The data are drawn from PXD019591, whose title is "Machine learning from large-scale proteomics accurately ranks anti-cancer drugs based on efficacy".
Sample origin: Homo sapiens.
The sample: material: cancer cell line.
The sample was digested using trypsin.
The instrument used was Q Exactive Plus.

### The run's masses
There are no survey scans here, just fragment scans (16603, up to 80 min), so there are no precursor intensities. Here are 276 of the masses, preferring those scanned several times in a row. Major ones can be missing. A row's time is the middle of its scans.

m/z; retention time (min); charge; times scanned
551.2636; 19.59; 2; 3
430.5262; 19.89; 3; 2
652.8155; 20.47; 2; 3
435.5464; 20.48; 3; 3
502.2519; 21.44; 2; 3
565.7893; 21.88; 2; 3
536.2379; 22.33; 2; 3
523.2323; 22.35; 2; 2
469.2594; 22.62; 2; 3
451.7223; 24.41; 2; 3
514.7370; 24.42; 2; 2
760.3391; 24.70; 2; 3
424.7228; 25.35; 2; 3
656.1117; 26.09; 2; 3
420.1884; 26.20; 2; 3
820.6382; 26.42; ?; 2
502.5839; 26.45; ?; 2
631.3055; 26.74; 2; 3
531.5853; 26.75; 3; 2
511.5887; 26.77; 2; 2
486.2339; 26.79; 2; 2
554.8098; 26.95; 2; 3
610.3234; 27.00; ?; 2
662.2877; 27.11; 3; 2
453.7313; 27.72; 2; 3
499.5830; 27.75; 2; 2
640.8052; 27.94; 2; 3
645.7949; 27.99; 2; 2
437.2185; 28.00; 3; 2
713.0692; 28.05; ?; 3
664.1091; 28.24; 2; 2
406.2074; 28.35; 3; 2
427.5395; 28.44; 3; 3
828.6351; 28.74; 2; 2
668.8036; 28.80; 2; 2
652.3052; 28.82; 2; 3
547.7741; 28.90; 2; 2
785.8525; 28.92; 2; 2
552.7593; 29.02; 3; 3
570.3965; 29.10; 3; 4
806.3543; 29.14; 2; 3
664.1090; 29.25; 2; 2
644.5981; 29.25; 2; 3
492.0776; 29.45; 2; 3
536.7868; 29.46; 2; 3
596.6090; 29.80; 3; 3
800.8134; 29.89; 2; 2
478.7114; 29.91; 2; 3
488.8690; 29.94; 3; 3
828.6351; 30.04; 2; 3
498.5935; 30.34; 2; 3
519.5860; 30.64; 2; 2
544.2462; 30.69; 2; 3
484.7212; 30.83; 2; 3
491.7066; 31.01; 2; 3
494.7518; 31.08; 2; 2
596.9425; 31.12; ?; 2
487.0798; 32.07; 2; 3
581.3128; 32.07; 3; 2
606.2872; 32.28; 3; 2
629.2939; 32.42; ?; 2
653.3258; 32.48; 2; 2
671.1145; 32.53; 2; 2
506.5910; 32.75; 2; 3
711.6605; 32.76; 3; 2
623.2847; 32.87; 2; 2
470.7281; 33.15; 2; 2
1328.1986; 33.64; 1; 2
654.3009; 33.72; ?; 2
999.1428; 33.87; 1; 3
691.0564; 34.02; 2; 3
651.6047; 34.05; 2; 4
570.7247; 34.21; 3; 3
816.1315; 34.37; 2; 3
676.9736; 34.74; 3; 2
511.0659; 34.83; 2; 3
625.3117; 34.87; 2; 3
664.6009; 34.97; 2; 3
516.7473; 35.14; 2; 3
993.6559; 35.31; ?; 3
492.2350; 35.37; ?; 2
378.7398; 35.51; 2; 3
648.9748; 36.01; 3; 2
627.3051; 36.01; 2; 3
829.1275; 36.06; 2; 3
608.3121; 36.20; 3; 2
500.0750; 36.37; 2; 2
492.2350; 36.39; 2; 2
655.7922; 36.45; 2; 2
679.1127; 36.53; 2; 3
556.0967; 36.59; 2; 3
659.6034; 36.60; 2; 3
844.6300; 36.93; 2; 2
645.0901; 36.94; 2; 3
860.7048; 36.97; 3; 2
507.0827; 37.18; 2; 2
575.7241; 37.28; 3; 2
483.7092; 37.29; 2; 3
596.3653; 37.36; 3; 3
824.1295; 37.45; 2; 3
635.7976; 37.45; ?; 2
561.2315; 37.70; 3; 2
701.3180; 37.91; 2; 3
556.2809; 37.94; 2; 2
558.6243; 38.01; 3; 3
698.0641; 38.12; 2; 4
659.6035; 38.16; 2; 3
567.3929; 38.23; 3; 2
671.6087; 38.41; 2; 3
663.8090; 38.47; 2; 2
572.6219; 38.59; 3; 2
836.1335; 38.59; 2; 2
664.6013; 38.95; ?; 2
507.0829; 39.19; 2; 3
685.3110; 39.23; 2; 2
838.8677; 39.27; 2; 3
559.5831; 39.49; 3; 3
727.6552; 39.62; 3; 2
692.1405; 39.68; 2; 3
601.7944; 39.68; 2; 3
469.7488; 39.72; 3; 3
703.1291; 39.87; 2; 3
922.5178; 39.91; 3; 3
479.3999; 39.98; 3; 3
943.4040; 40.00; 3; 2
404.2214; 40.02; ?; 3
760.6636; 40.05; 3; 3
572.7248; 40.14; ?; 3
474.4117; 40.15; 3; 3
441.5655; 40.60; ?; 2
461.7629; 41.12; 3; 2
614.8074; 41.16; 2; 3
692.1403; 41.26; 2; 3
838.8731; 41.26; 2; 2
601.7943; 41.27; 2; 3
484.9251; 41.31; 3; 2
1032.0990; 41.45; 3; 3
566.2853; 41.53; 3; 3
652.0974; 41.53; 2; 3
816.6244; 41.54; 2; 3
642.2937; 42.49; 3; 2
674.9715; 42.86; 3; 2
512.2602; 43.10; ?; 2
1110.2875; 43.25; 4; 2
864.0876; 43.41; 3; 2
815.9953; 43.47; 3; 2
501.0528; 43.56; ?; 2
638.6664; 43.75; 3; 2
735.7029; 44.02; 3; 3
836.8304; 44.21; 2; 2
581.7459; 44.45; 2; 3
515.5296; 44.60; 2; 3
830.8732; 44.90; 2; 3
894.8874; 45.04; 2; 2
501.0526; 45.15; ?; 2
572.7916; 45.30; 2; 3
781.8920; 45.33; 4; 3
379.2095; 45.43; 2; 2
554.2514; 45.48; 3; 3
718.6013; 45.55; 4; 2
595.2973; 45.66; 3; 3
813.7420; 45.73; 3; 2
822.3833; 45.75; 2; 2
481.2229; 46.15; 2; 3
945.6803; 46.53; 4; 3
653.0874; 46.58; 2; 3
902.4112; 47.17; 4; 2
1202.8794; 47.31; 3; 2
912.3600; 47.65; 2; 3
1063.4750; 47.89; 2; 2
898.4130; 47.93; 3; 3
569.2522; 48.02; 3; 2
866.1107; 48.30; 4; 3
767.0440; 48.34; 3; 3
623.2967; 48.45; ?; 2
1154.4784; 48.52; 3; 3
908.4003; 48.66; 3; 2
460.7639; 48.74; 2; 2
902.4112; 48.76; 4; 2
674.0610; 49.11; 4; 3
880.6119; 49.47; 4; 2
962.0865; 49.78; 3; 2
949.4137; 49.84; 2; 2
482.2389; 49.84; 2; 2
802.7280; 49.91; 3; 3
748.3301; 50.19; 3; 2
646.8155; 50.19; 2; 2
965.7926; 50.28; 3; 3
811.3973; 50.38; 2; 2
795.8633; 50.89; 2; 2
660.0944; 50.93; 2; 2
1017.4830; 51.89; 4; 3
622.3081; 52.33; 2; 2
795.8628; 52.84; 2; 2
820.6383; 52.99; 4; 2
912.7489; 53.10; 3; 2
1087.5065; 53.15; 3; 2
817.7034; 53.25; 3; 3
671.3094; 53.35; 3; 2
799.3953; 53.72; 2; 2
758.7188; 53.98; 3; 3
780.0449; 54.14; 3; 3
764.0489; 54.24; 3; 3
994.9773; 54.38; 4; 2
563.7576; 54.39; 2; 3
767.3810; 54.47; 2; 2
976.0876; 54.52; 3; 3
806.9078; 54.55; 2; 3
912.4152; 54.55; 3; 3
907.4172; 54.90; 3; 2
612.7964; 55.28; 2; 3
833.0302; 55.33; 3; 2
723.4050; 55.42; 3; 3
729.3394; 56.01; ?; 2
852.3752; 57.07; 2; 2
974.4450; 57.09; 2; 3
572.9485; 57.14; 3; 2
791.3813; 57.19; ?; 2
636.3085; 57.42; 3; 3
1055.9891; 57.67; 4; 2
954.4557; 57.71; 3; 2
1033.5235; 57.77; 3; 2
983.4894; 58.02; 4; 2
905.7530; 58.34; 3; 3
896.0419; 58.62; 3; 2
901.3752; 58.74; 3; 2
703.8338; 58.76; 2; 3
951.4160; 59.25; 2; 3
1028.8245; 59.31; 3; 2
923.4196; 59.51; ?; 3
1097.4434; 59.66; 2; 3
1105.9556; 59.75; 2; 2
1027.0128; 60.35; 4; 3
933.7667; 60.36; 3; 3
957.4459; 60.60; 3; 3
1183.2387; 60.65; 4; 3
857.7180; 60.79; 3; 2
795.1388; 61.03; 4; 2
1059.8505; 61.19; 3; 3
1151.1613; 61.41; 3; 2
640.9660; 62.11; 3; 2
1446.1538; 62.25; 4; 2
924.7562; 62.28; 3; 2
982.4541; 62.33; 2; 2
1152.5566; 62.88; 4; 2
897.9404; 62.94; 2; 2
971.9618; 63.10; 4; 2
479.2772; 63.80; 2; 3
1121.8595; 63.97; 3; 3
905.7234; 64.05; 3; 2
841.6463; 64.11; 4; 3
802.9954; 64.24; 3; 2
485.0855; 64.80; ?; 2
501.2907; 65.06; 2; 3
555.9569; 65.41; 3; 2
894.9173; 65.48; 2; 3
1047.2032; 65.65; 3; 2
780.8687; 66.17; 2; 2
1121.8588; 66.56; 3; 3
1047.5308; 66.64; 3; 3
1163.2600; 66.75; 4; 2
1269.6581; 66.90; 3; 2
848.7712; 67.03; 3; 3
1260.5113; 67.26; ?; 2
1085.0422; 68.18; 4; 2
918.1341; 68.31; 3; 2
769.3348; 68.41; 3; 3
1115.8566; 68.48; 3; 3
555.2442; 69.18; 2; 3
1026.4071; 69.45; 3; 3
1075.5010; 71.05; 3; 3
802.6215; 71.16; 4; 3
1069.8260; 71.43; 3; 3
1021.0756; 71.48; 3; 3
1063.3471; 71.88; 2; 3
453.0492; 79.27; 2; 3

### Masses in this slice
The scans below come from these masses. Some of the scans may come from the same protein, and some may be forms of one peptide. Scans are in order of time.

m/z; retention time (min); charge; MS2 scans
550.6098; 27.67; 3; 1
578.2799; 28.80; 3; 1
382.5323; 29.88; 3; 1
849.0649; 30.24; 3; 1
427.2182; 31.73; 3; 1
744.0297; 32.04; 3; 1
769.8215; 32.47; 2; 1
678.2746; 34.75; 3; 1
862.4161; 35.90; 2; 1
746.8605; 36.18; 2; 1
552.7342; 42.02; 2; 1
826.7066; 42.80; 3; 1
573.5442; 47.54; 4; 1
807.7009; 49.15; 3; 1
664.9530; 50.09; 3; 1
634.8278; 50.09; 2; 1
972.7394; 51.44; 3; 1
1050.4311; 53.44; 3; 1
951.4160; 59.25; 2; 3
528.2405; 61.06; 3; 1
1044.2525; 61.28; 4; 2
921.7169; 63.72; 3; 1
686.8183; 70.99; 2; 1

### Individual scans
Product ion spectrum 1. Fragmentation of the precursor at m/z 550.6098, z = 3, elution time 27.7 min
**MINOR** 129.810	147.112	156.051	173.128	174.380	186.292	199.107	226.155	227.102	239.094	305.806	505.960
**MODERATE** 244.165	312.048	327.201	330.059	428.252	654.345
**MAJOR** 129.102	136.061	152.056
Candidates, best first:
  KVEAPETNIDKT[Phospho]PK - 0.85
  KVEAPET[Phospho]NIDKTPK - 0.05
Localization is not certain.
Peak annotations under the best match: 129.102 is y1-H2O; 147.112 is y1; 226.155 is y2-H2O; 244.165 is y2; 327.201 is y3-H3PO4; 428.252 is b4; 654.345 is b6

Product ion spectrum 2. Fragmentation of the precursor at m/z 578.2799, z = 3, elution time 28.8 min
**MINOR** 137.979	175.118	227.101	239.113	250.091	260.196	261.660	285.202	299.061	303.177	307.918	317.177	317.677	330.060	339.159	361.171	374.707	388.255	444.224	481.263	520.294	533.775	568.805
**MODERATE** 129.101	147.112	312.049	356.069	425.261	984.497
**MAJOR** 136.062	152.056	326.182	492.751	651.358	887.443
Candidates, best first:
  RKAS[Phospho]PEPPDSAEGALK - 0.99
Peak annotations: 129.101 is y1-H2O; 147.112 is y1; 227.101 is internal PE; 260.196 is y2; 261.660 is b5-H3PO4++; 285.202 is b2; 326.182 is b6-H3PO4++; 374.707 is b7-H3PO4++; 388.255 is y4; 425.261 is b4-H3PO4; 444.224 is y9++; 492.751 is y10++; 651.358 is b6-H3PO4; 887.443 is y9; 984.497 is y10

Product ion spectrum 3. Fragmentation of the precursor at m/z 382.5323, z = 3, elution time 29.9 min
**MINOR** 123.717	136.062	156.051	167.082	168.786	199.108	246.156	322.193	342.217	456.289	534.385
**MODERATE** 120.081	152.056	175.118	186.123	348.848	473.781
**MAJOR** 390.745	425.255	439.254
Candidates, best first:
  TPS[Phospho]PARPALR - 0.99
Peak annotations: 175.118 is y1; 199.108 is b2; 342.217 is y6++; 348.848 is y9+++; 390.745 is y7++; 425.255 is y8-H3PO4++; 456.289 is y4; 473.781 is y9-H3PO4++

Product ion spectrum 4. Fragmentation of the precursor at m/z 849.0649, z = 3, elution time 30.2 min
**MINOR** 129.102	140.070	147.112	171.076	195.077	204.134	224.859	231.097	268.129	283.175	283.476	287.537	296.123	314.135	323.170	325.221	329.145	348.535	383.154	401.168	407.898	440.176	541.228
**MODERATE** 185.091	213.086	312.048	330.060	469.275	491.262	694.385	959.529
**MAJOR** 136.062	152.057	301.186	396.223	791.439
Candidates, best first:
  ETTSGTSTEPVKNSS[Phospho]PAPPQPAPGK - 0.60
  ETTSGTSTEPVKNS[Phospho]SPAPPQPAPGK - 0.10
  ETTSGTS[Phospho]TEPVKNSSPAPPQPAPGK - 0.05
Localization is not certain.
Peak annotations under the best match: 129.102 is y1-H2O; 147.112 is y1; 204.134 is y2; 213.086 is b2-H2O; 231.097 is b2; 283.175 is y3-H2O; 301.186 is y3; 314.135 is b3-H2O; 323.170 is internal PPQ; 325.221 is internal PVK; 396.223 is y8++; 401.168 is b4-H2O; 469.275 is y5; 491.262 is internal PAPPQ; 694.385 is y7; 791.439 is y8; 959.529 is y10

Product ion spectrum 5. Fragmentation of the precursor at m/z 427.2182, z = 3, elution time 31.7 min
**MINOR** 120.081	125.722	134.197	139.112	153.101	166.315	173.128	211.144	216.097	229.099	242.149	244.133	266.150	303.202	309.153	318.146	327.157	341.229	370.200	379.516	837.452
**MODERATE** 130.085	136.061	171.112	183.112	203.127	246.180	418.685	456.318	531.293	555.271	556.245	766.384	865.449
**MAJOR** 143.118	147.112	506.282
Candidates, best first:
  GISQDRS[Phospho]PLVK - 0.90
  GIS[Phospho]QDRSPLVK - 0.10
Localization is not certain.
Peak annotations under the best match: 130.085 is y1-NH3; 143.118 is a2; 147.112 is y1; 153.101 is b2-H2O; 171.112 is b2; 211.144 is internal PL; 216.097 is internal SQ; 246.180 is y2; 456.318 is y4; 506.282 is y9-H3PO4++; 555.271 is y9++

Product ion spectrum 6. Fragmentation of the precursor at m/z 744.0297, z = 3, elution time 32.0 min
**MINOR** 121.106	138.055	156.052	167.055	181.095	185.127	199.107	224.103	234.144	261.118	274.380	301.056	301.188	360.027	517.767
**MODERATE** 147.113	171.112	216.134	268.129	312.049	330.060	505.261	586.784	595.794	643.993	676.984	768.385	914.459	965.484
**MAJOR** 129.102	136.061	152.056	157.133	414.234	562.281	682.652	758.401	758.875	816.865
Candidates, best first:
  ALPTSKPEGSLHSS[Phospho]PVGPSSSK - 0.70
  ALPTSKPEGSLHS[Phospho]SPVGPSSSK - 0.20
Localization is not certain.
Peak annotations under the best match: 129.102 is y1-H2O; 147.113 is y1; 157.133 is a2; 185.127 is b2; 216.134 is y2-H2O; 234.144 is y2; 414.234 is internal PTSK; 505.261 is y5; 562.281 is y6; 682.652 is y20+++; 758.401 is y8; 816.865 is y16++; 914.459 is y10-H3PO4

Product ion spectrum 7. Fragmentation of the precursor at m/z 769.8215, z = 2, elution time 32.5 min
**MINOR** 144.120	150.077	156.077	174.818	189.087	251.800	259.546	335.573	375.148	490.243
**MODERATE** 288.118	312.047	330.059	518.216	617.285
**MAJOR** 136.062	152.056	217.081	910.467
Candidates, best first:
  SEASSS[Phospho]PPVVTSSSH - 0.95
Peak annotations: 156.077 is y1; 189.087 is a2; 217.081 is b2; 288.118 is b3; 375.148 is b4; 490.243 is y10-H3PO4++; 518.216 is y5; 617.285 is y6; 910.467 is y9

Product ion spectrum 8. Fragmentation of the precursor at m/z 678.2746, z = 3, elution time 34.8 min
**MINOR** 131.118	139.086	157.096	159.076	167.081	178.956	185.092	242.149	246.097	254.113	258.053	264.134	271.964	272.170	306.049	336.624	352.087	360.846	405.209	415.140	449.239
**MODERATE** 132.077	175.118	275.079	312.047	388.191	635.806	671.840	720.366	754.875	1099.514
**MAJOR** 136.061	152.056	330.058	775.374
Candidates, best first:
  NC[Carbamidomethyl]SASTSQAS[Phospho]PSPC[Carbamidomethyl]ITER - 0.65
  NC[Carbamidomethyl]SASTSQASPS[Phospho]PC[Carbamidomethyl]ITER - 0.20
Localization is not certain.
Peak annotations under the best match: 175.118 is y1; 258.053 is b2-NH3; 275.079 is b2; 352.087 is internal S[Phospho]PS; 388.191 is y6++; 405.209 is y3; 415.140 is b4-H2O; 775.374 is y6; 1099.514 is y10-H3PO4

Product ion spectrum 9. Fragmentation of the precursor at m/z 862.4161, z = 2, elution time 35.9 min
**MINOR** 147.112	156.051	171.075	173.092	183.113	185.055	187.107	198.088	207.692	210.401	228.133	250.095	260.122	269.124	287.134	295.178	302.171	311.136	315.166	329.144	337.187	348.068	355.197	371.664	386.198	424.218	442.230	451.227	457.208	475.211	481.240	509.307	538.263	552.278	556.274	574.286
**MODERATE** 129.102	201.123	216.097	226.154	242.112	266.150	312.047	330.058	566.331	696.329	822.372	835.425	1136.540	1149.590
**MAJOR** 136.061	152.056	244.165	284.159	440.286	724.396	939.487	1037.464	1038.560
Candidates, best first:
  ISTASQVSQGTGS[Phospho]PVPK - 0.99
Peak annotations: 129.102 is y1-H2O; 147.112 is y1; 173.092 is internal TA; 183.113 is b2-H2O; 187.107 is internal VS; 198.088 is internal SQ-H2O; 201.123 is b2; 216.097 is internal SQ; 226.154 is y2-H2O; 228.133 is internal QV; 242.112 is internal STA-H2O; 244.165 is y2; 260.122 is internal STA; 269.124 is internal ASQ-H2O; 284.159 is b3-H2O; 287.134 is internal ASQ; 302.171 is b3; 315.166 is internal SQV; 355.197 is b4-H2O; 440.286 is y4; 442.230 is b5-H2O; 509.307 is y5-H3PO4; 566.331 is y6-H3PO4; 724.396 is y8-H3PO4; 822.372 is y8; 939.487 is y10-H3PO4; 1037.464 is y10; 1038.560 is y11-H3PO4; 1136.540 is y11

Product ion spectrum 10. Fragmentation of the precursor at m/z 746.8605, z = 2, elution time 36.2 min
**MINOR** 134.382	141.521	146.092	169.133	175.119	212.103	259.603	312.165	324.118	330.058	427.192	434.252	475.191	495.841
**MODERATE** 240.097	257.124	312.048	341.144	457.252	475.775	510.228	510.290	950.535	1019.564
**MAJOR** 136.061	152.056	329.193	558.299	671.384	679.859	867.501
Candidates, best first:
  QQTST[Phospho]PVLTQPGR - 0.98
Peak annotations: 175.119 is y1; 240.097 is b2-NH3; 257.124 is b2; 312.165 is y3-NH3; 329.193 is y3; 341.144 is b3-NH3; 427.192 is b4-H2O; 434.252 is y8++; 457.252 is y4; 475.775 is y9-H3PO4++; 558.299 is y5; 671.384 is y6; 867.501 is y8; 950.535 is y9-H3PO4

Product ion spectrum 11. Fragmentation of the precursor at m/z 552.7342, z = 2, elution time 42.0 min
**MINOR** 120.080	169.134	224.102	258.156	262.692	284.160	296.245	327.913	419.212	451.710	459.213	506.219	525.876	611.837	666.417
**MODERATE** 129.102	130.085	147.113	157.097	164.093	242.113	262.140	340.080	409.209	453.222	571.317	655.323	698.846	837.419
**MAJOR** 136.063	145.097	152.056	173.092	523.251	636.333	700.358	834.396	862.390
Candidates, best first:
  TAS[Phospho]EINFDK - 0.99
Peak annotations: 120.080 is imm. F; 129.102 is y1-H2O; 130.085 is y1-NH3; 145.097 is a2; 147.113 is y1; 173.092 is b2; 242.113 is b3-H3PO4; 262.140 is y2; 409.209 is y3; 453.222 is y8-H3PO4++; 506.219 is y4-NH3; 523.251 is y4; 636.333 is y5; 834.396 is y7-H3PO4

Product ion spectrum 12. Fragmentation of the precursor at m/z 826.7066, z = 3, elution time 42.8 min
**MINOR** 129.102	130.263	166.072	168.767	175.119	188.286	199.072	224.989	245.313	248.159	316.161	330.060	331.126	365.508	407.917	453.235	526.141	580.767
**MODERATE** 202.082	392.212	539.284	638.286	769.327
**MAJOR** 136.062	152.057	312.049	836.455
Candidates, best first:
  NSESESNKVAAETQS[Phospho]PSLFGSTK - 0.70
  NSESESNKVAAET[Phospho]QSPSLFGSTK - 0.10
  NSES[Phospho]ESNKVAAETQSPSLFGSTK - 0.05
  NSESES[Phospho]NKVAAETQSPSLFGSTK - 0.05
Localization is not certain.
Peak annotations under the best match: 129.102 is y1-H2O; 202.082 is b2; 248.159 is y2; 331.126 is b3; 392.212 is y4; 453.235 is y9-H3PO4++; 539.284 is y5; 836.455 is y8

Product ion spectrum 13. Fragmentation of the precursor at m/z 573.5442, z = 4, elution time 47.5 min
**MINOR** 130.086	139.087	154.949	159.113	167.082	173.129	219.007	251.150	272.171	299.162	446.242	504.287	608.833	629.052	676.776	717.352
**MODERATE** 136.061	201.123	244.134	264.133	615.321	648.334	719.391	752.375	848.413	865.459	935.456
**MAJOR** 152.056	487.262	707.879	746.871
Candidates, best first:
  TTS[Phospho]PPLSIPTTHLIHQPAGSR - 0.55
  TT[Phospho]SPPLSIPTTHLIHQPAGSR - 0.10
  TTSPPLS[Phospho]IPTTHLIHQPAGSR - 0.10
  T[Phospho]TSPPLSIPTTHLIHQPAGSR - 0.10
Localization is not certain.
Peak annotations under the best match: 173.129 is internal LS-CO; 201.123 is internal LS; 244.134 is y5++; 251.150 is internal HL; 299.162 is y6-H2O++; 487.262 is y5; 608.833 is y11++; 615.321 is y6; 707.879 is y13++; 752.375 is y7; 865.459 is y8

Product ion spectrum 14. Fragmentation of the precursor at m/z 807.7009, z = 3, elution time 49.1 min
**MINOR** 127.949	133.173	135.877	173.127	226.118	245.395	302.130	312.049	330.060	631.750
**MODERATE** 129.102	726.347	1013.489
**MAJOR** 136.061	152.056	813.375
Candidates, best first:
  AATEALGEKS[Phospho]PDSATVSGYDIMK - 0.45
  AATEALGEKSPDS[Phospho]ATVSGYDIMK - 0.05
  AAT[Phospho]EALGEKSPDSATVSGYDIMK - 0.05
Localization is not certain.
Peak annotations under the best match: 129.102 is y1-H2O; 226.118 is b3-H2O; 726.347 is y6; 813.375 is y7; 1013.489 is y9

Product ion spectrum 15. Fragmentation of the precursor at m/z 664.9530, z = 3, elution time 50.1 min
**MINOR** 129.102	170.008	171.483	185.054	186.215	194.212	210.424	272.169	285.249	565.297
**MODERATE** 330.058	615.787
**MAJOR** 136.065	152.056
Candidates, best first:
  KC[Carbamidomethyl]PAPSFSWT[Phospho]GAALS[Phospho]PR - 0.20
  KC[Carbamidomethyl]PAPSFS[Phospho]WTGAALS[Phospho]PR - 0.20
  KC[Carbamidomethyl]PAPS[Phospho]FSWTGAALS[Phospho]PR - 0.10
  KC[Carbamidomethyl]PAPSFS[Phospho]WT[Phospho]GAALSPR - 0.05
Localization is not certain.
Peak annotations under the best match: 136.065 is b2-H2O++; 272.169 is y2

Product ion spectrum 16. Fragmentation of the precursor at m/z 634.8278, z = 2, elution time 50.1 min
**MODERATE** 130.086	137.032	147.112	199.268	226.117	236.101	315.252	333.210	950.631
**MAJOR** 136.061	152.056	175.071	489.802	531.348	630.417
Candidates, best first:
  SSSS[Phospho]PLVVVSVK - 0.70
  SSS[Phospho]SPLVVVSVK - 0.20
Localization is not certain.
Peak annotations under the best match: 130.086 is y1-NH3; 147.112 is y1; 175.071 is b2; 333.210 is y3; 531.348 is y5; 630.417 is y6

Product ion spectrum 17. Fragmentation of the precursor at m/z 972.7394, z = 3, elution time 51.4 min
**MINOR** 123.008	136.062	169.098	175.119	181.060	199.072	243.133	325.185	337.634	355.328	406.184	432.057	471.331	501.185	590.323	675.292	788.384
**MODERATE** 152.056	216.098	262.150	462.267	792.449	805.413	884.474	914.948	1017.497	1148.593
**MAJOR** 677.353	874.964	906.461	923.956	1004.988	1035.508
Candidates, best first:
  SQSSEGVSS[Phospho]LSSS[Phospho]PSNSLETQSQSLSR - 0.10
  SQSSEGVS[Phospho]SLSSS[Phospho]PSNSLETQSQSLSR - 0.10
  SQSSEGVSSLS[Phospho]SS[Phospho]PSNSLETQSQSLSR - 0.10
  SQSSEGVSSLSS[Phospho]S[Phospho]PSNSLETQSQSLSR - 0.10
Localization is not certain.
Peak annotations under the best match: 175.119 is y1; 199.072 is b2-NH3; 216.098 is b2; 243.133 is internal LE; 262.150 is y2; 462.267 is y4; 501.185 is b5-H2O; 590.323 is y5; 675.292 is b7; 677.353 is y6; 788.384 is y7-NH3; 805.413 is y7; 906.461 is y8; 1017.497 is y9-H2O; 1035.508 is y9; 1148.593 is y10

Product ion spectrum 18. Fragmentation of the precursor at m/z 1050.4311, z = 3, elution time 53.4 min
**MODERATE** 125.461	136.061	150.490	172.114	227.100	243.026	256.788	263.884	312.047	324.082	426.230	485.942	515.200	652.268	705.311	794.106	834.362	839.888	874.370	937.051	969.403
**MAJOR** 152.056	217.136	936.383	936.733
Candidates, best first:
  MLPSLQESMDGDEKELES[Phospho]SEEGGSAEER - 0.20
  MLPSLQES[Phospho]MDGDEKELESSEEGGSAEER - 0.15
  MLPS[Phospho]LQESMDGDEKELESSEEGGSAEER - 0.15
  MLPSLQESMDGDEKELESS[Phospho]EEGGSAEER - 0.10
Localization is not certain.
Peak annotations under the best match: 217.136 is a2; 705.311 is y7; 834.362 is y8; 874.370 is y16-H3PO4++

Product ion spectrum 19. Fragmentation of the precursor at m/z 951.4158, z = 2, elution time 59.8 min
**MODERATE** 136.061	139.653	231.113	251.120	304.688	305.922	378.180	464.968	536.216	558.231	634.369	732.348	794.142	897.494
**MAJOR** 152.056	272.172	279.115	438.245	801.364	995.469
Candidates, best first:
  MFVSSSGLPPS[Phospho]PVPS[Phospho]PR - 0.90
Peak annotations: 251.120 is a2; 272.172 is y2; 279.115 is b2; 378.180 is b3; 438.245 is y4-H3PO4; 536.216 is y4; 558.231 is internal PPS[Phospho]PV; 634.369 is y6-H3PO4; 732.348 is y6; 801.364 is y7-H3PO4; 995.469 is y9-H3PO4

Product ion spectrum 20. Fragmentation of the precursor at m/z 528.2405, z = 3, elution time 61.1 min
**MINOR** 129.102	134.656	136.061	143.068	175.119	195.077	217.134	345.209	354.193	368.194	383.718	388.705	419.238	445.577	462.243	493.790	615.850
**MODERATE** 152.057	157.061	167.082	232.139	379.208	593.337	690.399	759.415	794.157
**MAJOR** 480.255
Candidates, best first:
  SS[Phospho]PFKVS[Phospho]PLTFGR - 0.80
  S[Phospho]SPFKVS[Phospho]PLTFGR - 0.15
Localization is not certain.
Peak annotations under the best match: 157.061 is b2-H3PO4; 175.119 is y1; 232.139 is y2; 379.208 is y3; 462.243 is y4-H2O; 480.255 is y4; 493.790 is y9-H3PO4++; 593.337 is y5; 615.850 is y11-H3PO4++; 690.399 is y6; 759.415 is y7-H3PO4

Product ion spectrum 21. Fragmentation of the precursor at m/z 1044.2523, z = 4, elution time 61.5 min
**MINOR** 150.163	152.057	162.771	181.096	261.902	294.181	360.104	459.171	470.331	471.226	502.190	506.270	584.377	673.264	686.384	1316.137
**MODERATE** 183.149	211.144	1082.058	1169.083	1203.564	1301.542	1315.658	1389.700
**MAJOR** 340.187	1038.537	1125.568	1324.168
Candidates, best first:
  SSS[Phospho]PTSSLTQPIEMPTLSSSPTEERPTVGPGQQDNPLLK - 0.20
  SSSPTSSLTQPIEMPT[Phospho]LSSSPTEERPTVGPGQQDNPLLK - 0.10
  SSSPTSS[Phospho]LTQPIEMPTLSSSPTEERPTVGPGQQDNPLLK - 0.05
  SSSPTS[Phospho]SLTQPIEMPTLSSSPTEERPTVGPGQQDNPLLK - 0.05
Localization is not certain.
Peak annotations under the best match: 340.187 is internal PIE; 470.331 is y4; 471.226 is internal PIEM; 584.377 is y5; 1038.537 is y19++; 1082.058 is y20++; 1125.568 is y21++; 1169.083 is y22++; 1315.658 is y25-H2O++

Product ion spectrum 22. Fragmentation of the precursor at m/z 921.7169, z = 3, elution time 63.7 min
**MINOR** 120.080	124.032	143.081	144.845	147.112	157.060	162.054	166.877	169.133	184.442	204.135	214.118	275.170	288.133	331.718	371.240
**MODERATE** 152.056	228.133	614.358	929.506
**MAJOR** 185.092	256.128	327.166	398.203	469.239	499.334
Candidates, best first: no peptide assigned

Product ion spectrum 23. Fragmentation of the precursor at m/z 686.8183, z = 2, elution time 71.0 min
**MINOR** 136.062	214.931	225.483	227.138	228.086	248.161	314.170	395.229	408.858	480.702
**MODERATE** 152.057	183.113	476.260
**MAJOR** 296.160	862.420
Candidates, best first:
  [Acetyl]-ALSVPGYS[Phospho]PGFR - 0.90
Peak annotations: 227.138 is b2; 296.160 is b3-H2O; 314.170 is b3; 395.229 is b4-H2O; 476.260 is y4; 480.702 is y8++; 862.420 is y8-H3PO4

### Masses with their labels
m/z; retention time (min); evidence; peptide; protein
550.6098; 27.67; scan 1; KVEAPETNIDKT[Phospho]PK (site uncertain); ZC3H11A
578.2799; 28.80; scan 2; RKAS[Phospho]PEPPDSAEGALK; IRF2BPL
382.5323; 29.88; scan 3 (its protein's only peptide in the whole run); TPS[Phospho]PARPALR; CDT1 (rests on one peptide)
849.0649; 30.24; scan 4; ETTSGTSTEPVKNSS[Phospho]PAPPQPAPGK (uncertain); CDK12, if the peptide is right
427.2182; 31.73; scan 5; GISQDRS[Phospho]PLVK (site uncertain); ARHGAP21
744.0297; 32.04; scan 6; ALPTSKPEGSLHSS[Phospho]PVGPSSSK (site uncertain); ZC3H4
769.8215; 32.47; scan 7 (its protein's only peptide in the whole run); SEASSS[Phospho]PPVVTSSSH; SOX2 (rests on one peptide)
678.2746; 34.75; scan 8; NC[Carbamidomethyl]SASTSQAS[Phospho]PSPC[Carbamidomethyl]ITER (site uncertain); a variant or close relative of ARL6IP4
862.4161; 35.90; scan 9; ISTASQVSQGTGS[Phospho]PVPK; YEATS2
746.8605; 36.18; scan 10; QQTST[Phospho]PVLTQPGR; ARHGAP21
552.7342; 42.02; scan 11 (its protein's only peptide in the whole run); TAS[Phospho]EINFDK; MAP4K5 (rests on one peptide)
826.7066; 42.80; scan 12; NSESESNKVAAETQS[Phospho]PSLFGSTK (site uncertain); NUP50
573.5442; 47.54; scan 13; TTS[Phospho]PPLSIPTTHLIHQPAGSR (site uncertain); ARHGAP21
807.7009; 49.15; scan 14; AATEALGEKS[Phospho]PDSATVSGYDIMK (only a guess); MPRIP, if the peptide is right
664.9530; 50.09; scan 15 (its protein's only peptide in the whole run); KC[Carbamidomethyl]PAPSFSWT[Phospho]GAALS[Phospho]PR (only a guess); SIGLEC11 (or a close relative), if the peptide is right (rests on one peptide)
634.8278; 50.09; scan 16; SSSS[Phospho]PLVVVSVK (site uncertain); RAD51AP1
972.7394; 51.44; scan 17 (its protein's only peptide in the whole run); SQSSEGVSS[Phospho]LSSS[Phospho]PSNSLETQSQSLSR (only a guess); UBE4B, if the peptide is right (rests on one peptide)
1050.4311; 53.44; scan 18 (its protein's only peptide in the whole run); MLPSLQESMDGDEKELES[Phospho]SEEGGSAEER (only a guess); C17orf75, if the peptide is right (rests on one peptide)
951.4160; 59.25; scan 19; MFVSSSGLPPS[Phospho]PVPS[Phospho]PR; PABIR2
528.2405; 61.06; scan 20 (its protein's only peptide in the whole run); SS[Phospho]PFKVS[Phospho]PLTFGR (site uncertain); CAVIN2 (rests on one peptide)
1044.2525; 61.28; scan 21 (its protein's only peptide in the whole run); SSS[Phospho]PTSSLTQPIEMPTLSSSPTEERPTVGPGQQDNPLLK (only a guess); KDM3B, if the peptide is right (rests on one peptide)
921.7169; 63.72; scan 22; unknown; -
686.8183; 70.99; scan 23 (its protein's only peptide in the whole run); [Acetyl]-ALSVPGYS[Phospho]PGFR; DONSON (rests on one peptide)

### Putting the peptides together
- Scans 5, 10 and 13: 3 peptides of Rho GTPase-activating protein 21 (ARHGAP21, Q5T5U3). These scans cover residues 230-242, 317-337 and 610-620 of its 1958 residues.